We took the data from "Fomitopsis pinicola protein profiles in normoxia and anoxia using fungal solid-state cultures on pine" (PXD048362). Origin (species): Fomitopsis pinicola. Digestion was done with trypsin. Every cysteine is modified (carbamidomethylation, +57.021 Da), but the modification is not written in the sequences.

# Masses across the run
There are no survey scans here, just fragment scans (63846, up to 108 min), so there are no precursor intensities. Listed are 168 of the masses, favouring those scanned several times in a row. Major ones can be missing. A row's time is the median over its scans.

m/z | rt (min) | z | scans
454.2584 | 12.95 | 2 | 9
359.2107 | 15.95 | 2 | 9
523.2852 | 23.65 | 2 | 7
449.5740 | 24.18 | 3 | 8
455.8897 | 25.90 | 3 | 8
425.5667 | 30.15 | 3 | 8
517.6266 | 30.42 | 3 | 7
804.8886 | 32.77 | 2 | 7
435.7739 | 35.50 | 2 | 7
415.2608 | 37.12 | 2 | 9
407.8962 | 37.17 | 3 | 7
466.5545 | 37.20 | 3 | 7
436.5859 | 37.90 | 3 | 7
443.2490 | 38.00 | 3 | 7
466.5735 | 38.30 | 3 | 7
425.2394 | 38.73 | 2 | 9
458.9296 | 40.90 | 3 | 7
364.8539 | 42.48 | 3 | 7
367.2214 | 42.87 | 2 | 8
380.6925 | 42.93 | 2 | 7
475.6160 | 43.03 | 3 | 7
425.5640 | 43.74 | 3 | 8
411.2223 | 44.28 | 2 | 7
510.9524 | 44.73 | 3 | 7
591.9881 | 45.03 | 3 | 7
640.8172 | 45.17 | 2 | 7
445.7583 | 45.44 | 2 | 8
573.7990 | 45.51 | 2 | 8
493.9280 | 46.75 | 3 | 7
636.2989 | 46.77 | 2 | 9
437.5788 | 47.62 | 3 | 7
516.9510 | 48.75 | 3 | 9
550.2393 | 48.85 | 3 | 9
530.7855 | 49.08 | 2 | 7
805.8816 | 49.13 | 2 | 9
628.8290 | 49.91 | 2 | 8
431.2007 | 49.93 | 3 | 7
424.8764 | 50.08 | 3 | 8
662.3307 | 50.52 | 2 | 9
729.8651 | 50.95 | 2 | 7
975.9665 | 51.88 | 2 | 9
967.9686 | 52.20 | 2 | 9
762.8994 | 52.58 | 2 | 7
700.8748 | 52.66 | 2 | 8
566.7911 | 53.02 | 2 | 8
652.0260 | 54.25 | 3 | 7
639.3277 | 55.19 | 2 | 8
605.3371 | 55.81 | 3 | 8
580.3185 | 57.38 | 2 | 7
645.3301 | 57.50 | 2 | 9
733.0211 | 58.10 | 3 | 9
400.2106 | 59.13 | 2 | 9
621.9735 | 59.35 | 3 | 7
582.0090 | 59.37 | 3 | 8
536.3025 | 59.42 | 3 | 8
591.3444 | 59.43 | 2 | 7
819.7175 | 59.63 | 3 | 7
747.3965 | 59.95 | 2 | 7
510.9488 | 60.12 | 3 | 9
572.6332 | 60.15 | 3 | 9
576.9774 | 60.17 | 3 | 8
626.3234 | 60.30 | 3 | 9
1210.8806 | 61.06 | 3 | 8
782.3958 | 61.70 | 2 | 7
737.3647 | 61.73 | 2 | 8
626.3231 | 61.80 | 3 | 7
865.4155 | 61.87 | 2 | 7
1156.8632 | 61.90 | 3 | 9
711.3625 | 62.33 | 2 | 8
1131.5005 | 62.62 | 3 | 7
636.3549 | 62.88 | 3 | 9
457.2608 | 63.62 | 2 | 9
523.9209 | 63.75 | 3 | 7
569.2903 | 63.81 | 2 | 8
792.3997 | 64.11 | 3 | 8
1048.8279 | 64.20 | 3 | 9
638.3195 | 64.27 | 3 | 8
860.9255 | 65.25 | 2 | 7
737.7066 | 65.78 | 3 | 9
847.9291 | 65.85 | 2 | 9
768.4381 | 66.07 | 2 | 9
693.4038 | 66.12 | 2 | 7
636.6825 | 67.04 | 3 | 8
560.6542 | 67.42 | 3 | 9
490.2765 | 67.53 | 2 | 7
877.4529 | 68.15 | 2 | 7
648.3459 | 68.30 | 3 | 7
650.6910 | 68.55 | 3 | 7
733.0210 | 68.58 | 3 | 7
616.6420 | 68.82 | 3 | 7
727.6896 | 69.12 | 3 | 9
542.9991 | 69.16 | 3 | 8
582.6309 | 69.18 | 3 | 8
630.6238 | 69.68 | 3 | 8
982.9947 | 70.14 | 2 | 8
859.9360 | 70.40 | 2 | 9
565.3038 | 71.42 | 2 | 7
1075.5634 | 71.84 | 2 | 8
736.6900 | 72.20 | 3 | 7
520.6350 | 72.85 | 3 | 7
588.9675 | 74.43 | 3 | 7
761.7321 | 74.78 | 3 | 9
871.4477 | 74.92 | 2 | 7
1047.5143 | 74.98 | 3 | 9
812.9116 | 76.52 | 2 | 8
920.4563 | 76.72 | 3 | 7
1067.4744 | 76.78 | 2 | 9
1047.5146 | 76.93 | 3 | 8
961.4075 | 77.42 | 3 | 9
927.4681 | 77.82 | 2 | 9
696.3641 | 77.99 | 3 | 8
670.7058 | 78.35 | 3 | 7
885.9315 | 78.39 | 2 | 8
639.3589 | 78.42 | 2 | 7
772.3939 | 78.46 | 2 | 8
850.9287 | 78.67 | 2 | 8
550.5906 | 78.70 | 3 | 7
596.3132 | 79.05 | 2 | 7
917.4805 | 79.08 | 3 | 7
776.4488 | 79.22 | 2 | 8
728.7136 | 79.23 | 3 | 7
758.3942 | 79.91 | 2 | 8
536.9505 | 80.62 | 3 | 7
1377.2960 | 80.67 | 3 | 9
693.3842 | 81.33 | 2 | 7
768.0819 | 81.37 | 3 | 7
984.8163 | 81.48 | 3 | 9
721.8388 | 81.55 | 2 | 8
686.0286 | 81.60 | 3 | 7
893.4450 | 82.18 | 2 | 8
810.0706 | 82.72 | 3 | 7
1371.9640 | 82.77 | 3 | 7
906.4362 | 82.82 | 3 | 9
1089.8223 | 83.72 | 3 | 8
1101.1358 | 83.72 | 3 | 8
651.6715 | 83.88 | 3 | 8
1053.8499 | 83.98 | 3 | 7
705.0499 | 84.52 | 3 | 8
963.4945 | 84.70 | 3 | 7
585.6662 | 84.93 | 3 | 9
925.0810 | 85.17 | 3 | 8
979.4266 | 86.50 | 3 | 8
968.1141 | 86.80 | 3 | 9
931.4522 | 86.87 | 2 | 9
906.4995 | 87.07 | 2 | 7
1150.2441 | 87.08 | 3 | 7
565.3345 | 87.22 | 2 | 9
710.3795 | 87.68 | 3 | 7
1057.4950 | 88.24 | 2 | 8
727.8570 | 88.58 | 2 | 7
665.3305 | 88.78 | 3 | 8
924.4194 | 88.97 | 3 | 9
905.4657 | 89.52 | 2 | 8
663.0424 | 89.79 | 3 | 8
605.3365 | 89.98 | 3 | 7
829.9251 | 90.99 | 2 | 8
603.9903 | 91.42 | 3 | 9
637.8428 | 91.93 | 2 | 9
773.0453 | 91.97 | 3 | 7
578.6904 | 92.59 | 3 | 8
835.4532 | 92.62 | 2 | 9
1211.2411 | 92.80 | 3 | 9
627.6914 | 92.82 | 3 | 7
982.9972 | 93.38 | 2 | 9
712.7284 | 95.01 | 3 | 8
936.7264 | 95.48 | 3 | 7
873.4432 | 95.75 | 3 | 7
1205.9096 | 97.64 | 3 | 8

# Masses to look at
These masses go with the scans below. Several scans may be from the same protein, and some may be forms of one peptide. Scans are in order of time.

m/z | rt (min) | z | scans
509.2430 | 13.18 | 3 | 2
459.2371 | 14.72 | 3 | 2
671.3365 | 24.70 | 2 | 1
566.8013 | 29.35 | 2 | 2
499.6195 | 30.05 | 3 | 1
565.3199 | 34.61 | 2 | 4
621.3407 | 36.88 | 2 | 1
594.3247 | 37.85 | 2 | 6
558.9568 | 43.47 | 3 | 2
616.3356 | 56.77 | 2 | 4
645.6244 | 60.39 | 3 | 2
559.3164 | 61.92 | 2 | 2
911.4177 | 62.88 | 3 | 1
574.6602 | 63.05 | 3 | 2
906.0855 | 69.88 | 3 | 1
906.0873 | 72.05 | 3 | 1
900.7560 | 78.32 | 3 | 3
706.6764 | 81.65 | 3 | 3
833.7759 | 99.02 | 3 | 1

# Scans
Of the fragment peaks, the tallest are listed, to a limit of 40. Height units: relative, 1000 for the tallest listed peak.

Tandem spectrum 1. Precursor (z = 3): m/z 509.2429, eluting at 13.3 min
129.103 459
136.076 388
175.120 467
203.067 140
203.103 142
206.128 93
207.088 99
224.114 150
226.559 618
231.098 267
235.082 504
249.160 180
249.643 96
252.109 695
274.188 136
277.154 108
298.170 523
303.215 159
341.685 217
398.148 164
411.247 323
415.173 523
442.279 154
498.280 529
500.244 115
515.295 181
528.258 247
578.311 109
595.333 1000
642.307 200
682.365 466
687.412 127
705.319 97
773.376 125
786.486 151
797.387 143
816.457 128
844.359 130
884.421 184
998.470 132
Suggested sequence: NHYLNSDSPSHVR [99%]
Fragment ions: 595.333 y5, 252.109 b2, 498.280 y4, 298.170 y5^2+, 415.173 b3, 235.082 b2-NH3, 175.120 y1, 682.365 y6, 136.076 imm Y, 411.247 y3, 528.258 b4, 341.685 y6^2+, 642.307 b5, 884.421 y8, 249.160 internal YL-CO, 398.148 b3-NH3, 224.114 a2, 797.387 y7, 203.067 internal SD, 274.188 y2, 998.470 y9, 844.359 b7, 578.311 y5-NH3, 277.154 internal YL, 249.643 y4^2+, 206.128 y3^2+

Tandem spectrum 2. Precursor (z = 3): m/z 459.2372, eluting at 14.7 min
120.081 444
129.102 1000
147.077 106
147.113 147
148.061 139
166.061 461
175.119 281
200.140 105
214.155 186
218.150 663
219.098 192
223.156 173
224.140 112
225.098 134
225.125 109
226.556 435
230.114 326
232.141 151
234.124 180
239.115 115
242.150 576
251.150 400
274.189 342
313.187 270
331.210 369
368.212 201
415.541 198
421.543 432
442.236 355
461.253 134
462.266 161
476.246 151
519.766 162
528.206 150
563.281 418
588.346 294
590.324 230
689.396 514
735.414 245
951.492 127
Suggested sequence: IHSSSEFKEVGR [99%]
Fragment ions: 120.081 imm F, 421.543 y11^3+, 563.281 y10^2+, 251.150 b2, 331.210 y3, 588.346 y5, 175.119 y1, 735.414 y6, 368.212 y6^2+, 223.156 a2, 519.766 y9^2+, 232.141 y2, 476.246 y8^2+, 951.492 y8

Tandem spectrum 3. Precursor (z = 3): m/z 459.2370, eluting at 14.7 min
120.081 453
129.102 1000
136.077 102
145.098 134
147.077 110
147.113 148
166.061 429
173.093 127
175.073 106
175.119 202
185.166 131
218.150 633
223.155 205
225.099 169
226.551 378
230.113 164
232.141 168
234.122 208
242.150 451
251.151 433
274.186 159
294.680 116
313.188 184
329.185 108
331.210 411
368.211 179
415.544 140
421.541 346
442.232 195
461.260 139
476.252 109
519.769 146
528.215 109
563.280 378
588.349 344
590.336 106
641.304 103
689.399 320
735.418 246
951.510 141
The same precursor as scan 2 and at about the same time. Shared peaks include that scan's y3, y5, y6, y6^2+, y8^2+, y9^2+, y10^2+ and y11^3+.
Suggested sequence: IHSSSEFKEVGR [99%]
Fragment ions: 120.081 imm F, 251.151 b2, 331.210 y3, 563.280 y10^2+, 421.541 y11^3+, 588.349 y5, 735.418 y6, 223.155 a2, 175.119 y1, 368.211 y6^2+, 232.141 y2, 519.769 y9^2+, 294.680 y5^2+, 476.252 y8^2+

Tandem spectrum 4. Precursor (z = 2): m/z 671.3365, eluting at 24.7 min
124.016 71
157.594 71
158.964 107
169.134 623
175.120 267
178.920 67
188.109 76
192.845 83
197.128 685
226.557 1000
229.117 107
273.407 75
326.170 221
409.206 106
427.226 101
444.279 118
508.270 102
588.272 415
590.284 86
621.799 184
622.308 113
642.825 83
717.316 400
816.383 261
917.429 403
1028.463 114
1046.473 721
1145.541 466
Suggested sequence: VPVETVEPSNDR [99%]
Fragment ions: 1046.473 y9, 197.128 b2, 169.134 a2, 1145.541 y10, 588.272 y5, 917.429 y8, 717.316 y6, 175.120 y1, 816.383 y7, 326.170 internal PVE, 621.799 y11^2+, 1028.463 y9-H2O, 229.117 internal VE, 508.270 b5-H2O

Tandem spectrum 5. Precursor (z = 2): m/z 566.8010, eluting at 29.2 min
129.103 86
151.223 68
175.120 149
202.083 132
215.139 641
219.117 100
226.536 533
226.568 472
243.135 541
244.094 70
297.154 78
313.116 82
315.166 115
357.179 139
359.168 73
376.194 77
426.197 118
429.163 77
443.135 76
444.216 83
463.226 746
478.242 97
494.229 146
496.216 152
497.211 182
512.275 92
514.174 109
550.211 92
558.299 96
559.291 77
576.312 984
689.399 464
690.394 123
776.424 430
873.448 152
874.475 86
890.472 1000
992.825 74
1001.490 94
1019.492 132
Suggested sequence: LENSLISSNR [99%]
Fragment ions: 890.472 y8, 576.312 y5, 463.226 y4, 215.139 a2, 243.135 b2, 689.399 y6, 776.424 y7, 873.448 y8-NH3, 175.120 y1, 357.179 b3, 202.083 internal NS, 426.197 b4-H2O, 315.166 internal NSL, 558.299 precursor-NH3^2+, 1001.490 y9-H2O, 444.216 b4, 297.154 internal NSL-H2O, 559.291 y5-NH3, 376.194 y3, 359.168 y3-NH3, 244.094 internal EN

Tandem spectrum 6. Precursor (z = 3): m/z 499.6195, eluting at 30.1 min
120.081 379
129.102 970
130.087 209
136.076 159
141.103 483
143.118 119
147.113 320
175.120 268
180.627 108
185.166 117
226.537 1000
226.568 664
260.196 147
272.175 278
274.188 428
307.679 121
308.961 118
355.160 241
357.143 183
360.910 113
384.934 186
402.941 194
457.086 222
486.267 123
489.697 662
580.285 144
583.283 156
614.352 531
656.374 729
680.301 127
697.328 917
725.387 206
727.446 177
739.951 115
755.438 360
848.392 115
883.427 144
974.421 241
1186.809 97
Suggested sequence: VRTELGVQPAGEIK [90%]
Fragment ions: 129.102 y1-H2O, 656.374 b6, 614.352 y6, 120.081 b2-NH3^2+, 755.438 b7, 147.113 y1, 355.160 internal PAGE, 130.087 y1-NH3, 725.387 y7-NH3, 727.446 a7, 260.196 y2, 486.267 b4, 307.679 y6^2+

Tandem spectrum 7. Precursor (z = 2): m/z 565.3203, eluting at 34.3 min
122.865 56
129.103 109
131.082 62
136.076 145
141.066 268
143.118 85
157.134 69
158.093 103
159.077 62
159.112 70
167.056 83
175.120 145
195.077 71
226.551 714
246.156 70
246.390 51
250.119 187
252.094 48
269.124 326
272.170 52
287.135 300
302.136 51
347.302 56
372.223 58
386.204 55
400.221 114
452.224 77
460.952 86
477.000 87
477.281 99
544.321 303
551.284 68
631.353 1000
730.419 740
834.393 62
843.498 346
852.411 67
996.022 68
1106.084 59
Suggested sequence: NTAIEKALNR [55%]
Fragment ions: 730.419 y6, 843.498 y7, 269.124 b3-H2O, 287.135 b3, 175.120 y1, 400.221 b4, 158.093 y1-NH3, 372.223 a4

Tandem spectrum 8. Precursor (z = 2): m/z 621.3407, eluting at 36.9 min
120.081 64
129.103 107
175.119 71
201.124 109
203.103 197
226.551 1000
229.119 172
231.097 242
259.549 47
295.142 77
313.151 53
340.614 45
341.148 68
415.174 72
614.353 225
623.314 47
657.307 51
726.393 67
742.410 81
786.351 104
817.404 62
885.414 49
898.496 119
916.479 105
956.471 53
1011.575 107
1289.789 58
Suggested sequence: TELGVQPAGEIK [90%]
Fragment ions: 231.097 b2, 614.353 y6, 203.103 a2, 898.496 y9, 129.103 y1-H2O, 1011.575 y10, 742.410 y7

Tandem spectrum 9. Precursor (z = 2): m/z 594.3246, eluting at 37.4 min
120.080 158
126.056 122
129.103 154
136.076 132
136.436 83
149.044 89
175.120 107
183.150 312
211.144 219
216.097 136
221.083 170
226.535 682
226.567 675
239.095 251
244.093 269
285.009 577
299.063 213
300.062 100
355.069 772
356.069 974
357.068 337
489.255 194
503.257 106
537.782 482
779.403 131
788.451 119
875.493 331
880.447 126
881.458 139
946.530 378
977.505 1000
Suggested sequence: LPPTYIEQAR [99%]
Fragment ions: 977.505 y8, 537.782 y9^2+, 183.150 a2, 211.144 b2, 489.255 y8^2+, 881.458 y7 isotope, 136.076 imm Y, 779.403 y6, 880.447 y7, 175.120 y1, 503.257 y4

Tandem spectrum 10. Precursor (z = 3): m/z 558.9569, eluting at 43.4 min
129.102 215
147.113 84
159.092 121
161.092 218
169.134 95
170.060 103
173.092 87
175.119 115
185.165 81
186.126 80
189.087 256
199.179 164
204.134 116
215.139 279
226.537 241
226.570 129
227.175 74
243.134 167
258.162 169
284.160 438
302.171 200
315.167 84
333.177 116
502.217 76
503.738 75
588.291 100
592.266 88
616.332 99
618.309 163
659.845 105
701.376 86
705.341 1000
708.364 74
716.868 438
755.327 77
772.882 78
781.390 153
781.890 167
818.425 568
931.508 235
Suggested sequence: LENSLISSNREWAR [90%]
Fragment ions: 716.868 y12^2+, 215.139 a2, 243.134 b2, 781.890 y13^2+ isotope, 781.390 y13^2+, 159.092 imm W, 175.119 y1, 659.845 y11^2+, 616.332 y10^2+, 315.167 internal NSL, 772.882 y13-NH3^2+

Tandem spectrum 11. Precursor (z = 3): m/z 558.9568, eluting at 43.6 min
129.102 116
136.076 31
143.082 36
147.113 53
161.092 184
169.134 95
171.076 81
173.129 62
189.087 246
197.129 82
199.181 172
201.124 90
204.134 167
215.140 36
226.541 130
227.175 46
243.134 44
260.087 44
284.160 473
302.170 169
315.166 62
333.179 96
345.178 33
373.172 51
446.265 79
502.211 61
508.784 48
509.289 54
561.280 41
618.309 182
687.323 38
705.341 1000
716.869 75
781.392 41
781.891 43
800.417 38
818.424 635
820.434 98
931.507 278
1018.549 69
Same precursor as scan 10 and at about the same time. The peaks in common include that scan's b2, y12^2+ and y13^2+.
Suggested sequence: LENSLISSNREWAR [60%]
Fragment ions: 716.869 y12^2+, 243.134 b2, 781.891 y13^2+ isotope, 781.392 y13^2+, 561.280 y4, 215.140 a2

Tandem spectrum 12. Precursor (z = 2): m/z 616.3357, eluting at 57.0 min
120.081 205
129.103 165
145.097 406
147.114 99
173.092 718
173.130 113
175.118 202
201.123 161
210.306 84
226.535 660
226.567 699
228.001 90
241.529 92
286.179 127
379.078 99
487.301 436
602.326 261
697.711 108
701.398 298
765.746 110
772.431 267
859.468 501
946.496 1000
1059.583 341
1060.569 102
Suggested sequence: TALSSAVDALQR [99%]
Fragment ions: 946.496 y9, 173.092 b2, 859.468 y8, 487.301 y4, 145.097 a2, 1059.583 y10, 701.398 y6, 772.431 y7, 602.326 y5, 175.118 y1, 201.123 internal LS, 286.179 b3, 173.130 internal LS-CO

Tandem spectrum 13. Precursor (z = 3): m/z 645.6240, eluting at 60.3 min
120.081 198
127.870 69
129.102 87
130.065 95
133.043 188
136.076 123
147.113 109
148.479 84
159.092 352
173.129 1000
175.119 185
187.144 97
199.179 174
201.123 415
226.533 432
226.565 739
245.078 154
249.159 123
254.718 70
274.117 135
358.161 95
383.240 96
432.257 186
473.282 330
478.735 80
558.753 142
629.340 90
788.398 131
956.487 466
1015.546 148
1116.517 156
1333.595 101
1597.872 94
Suggested sequence: SLESWTDCPAFEEHVK [90%]
Fragment ions: 173.129 a2, 956.487 y8, 201.123 b2, 159.092 imm W, 120.081 imm F, 133.043 imm C(cam), 1116.517 y9, 558.753 y9^2+, 274.117 internal SW, 788.398 y6, 147.113 y1, 383.240 y3, 129.102 y1-H2O

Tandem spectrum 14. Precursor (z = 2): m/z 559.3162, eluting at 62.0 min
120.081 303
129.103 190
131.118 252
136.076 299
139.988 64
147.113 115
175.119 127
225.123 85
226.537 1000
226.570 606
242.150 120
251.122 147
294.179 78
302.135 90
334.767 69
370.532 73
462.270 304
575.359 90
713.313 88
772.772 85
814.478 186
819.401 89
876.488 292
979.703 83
Suggested sequence: LQSVDLPAFK [99%]
Fragment ions: 462.270 y4, 120.081 imm F, 876.488 y8, 129.103 y1-H2O, 242.150 b2, 147.113 y1, 302.135 internal SVD, 575.359 y5, 225.123 b2-NH3, 294.179 y2

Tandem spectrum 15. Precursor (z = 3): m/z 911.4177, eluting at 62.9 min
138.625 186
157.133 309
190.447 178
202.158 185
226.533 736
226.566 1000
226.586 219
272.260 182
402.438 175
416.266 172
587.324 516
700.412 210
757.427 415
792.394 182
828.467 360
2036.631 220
Suggested sequence: ALADYRENM(ox)VFSDNDM(ox)AGIGNIAGR [60%]
Fragment ions: 587.324 y6, 757.427 y8, 828.467 y9, 157.133 a2, 700.412 y7, 416.266 y4

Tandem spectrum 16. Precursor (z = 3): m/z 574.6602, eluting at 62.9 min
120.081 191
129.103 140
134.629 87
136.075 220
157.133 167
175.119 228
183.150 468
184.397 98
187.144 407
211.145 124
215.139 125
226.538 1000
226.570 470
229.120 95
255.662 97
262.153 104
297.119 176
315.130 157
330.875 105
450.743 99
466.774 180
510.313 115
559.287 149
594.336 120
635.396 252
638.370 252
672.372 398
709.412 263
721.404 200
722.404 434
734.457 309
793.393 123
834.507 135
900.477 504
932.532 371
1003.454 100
Suggested sequence: SIRSDLIDLAQVHVR [99%]
Fragment ions: 900.477 b8, 672.372 b6, 709.412 y6, 638.370 y5, 175.119 y1, 559.287 b5, 510.313 y4, 450.743 b8^2+, 255.662 y4^2+

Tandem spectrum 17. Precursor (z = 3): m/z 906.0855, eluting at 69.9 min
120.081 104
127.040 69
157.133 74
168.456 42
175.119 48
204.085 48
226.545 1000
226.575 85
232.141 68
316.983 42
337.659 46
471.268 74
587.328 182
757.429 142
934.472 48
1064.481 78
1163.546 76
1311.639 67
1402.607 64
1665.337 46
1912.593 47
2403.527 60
Suggested sequence: ALADYRENMVFSDNDM(ox)AGIGNIAGR [90%]
Fragment ions: 587.328 y6, 757.429 y8, 120.081 imm F, 1064.481 b9, 1163.546 b10, 157.133 a2, 232.141 y2, 175.119 y1

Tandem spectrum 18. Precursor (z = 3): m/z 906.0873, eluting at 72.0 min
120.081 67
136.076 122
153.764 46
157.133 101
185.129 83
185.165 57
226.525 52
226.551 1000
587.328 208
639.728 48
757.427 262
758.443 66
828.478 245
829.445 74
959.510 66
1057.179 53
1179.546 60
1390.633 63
Suggested sequence: ALADYRENM(ox)VFSDNDMAGIGNIAGR [90%]
Fragment ions: 757.427 y8, 828.478 y9, 587.328 y6, 136.076 imm Y, 157.133 a2, 185.129 b2, 120.081 imm F, 959.510 y10, 1390.633 y14, 1179.546 b10

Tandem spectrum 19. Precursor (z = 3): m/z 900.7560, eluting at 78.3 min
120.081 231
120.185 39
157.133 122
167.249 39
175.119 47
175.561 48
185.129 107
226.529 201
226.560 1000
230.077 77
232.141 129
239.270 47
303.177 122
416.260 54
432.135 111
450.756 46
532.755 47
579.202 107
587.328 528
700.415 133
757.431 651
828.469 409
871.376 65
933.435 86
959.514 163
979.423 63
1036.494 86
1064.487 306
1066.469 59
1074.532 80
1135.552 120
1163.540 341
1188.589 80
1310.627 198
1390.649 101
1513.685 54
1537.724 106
Compared with scan 17, this peptide measures about 15.99 Da lighter. Recurring here: that scan's b9, b10, y1, y2, y6 and y8.
Suggested sequence: ALADYRENMVFSDNDMAGIGNIAGR [99%]
Fragment ions: 757.431 y8, 587.328 y6, 828.469 y9, 1163.540 b10, 1064.487 b9, 120.081 imm F, 1310.627 b11, 959.514 y10, 700.415 y7, 232.141 y2, 157.133 a2, 303.177 y3, 432.135 internal SDND, 185.129 b2, 1537.724 y15, 1390.649 y14, 933.435 b8, 1036.494 a9, 1188.589 y12, 1074.532 y11, 230.077 internal DN, 871.376 b15^2+, 416.260 y4, 175.119 y1, 532.755 b9^2+

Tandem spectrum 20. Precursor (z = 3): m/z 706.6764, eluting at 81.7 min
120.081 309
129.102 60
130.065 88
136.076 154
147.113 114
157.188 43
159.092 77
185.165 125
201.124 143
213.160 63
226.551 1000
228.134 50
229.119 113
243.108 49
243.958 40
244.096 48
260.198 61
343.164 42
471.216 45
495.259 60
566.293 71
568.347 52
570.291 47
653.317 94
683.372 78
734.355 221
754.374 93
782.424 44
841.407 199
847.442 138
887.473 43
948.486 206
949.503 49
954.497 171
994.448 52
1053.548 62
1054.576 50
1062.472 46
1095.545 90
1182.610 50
Suggested sequence: no reliable match

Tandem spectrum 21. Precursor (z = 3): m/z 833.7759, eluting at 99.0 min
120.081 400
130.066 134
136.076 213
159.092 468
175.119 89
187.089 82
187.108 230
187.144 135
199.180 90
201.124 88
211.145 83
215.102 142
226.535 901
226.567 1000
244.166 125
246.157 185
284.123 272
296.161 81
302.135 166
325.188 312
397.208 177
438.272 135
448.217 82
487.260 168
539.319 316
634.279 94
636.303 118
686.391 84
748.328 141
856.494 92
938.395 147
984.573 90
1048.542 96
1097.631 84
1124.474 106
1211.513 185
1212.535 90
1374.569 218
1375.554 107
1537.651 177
Suggested sequence: VGAEGPSVFDSATALLQGLFPPTPK [60%]
Fragment ions: 120.081 imm F, 539.319 y5, 244.166 y2, 856.494 y8, 1097.631 y10, 686.391 y6

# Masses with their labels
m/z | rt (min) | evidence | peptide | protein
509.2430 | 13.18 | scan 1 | NHYLNSDSPSHVR | Phosphoglycerate mutase-like protein (S8DQI7)
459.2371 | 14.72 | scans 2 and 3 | IHSSSEFKEVGR | Phosphoglycerate mutase-like protein (S8DQI7)
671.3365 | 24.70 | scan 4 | VPVETVEPSNDR | Phosphoglycerate mutase-like protein (S8DQI7)
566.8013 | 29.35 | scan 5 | LENSLISSNR | Phosphoglycerate mutase-like protein (S8DQI7)
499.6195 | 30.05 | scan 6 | VRTELGVQPAGEIK | NmrA-like domain-containing protein (S8DYP4)
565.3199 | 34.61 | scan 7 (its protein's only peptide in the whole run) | NTAIEKALNR (uncertain) | Uncharacterized protein (A0A165M2V0), if the peptide is right (rests on one peptide)
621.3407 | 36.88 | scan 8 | TELGVQPAGEIK | NmrA-like domain-containing protein (S8DYP4)
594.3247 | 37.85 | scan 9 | LPPTYIEQAR | Phosphoglycerate mutase-like protein (S8DQI7)
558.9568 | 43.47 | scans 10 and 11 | LENSLISSNREWAR | Phosphoglycerate mutase-like protein (S8DQI7)
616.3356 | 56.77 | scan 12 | TALSSAVDALQR | Phosphoglycerate mutase-like protein (S8DQI7)
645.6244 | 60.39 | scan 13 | SLESWTDCPAFEEHVK | Phosphoglycerate mutase-like protein (S8DQI7)
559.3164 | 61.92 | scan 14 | LQSVDLPAFK | NmrA-like domain-containing protein (S8DYP4)
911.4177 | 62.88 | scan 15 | ALADYRENM(ox)VFSDNDM(ox)AGIGNIAGR (uncertain) | Phosphoglycerate mutase-like protein (S8DQI7), if the peptide is right
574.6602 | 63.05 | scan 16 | SIRSDLIDLAQVHVR | Phosphoglycerate mutase-like protein (S8DQI7)
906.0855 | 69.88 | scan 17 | ALADYRENMVFSDNDM(ox)AGIGNIAGR | Phosphoglycerate mutase-like protein (S8DQI7)
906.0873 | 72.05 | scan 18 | ALADYRENM(ox)VFSDNDMAGIGNIAGR | Phosphoglycerate mutase-like protein (S8DQI7)
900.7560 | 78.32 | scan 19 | ALADYRENMVFSDNDMAGIGNIAGR | Phosphoglycerate mutase-like protein (S8DQI7)
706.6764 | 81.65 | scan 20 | unknown | -
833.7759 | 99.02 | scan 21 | VGAEGPSVFDSATALLQGLFPPTPK (uncertain) | Phosphoglycerate mutase-like protein (S8DQI7), if the peptide is right

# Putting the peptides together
- Scans 1, 2, 3, 4, 5, 9, 10, 12, 13, 16, 17, 18 and 19: 10 peptides of Phosphoglycerate mutase-like protein (FOMPIDRAFT_1133438, S8DQI7, Fomitopsis schrenkii). These scans cover residues 52-79, 127-154, 156-167, 211-257 and 352-365 of its 435 residues. Scans 11, 15 and 21 may belong here too.
- Scans 6, 8 and 14: 3 peptides of NmrA-like domain-containing protein (FOMPIDRAFT_1025493, S8DYP4, Fomitopsis schrenkii). These scans cover residues 240-263 of its 324 residues.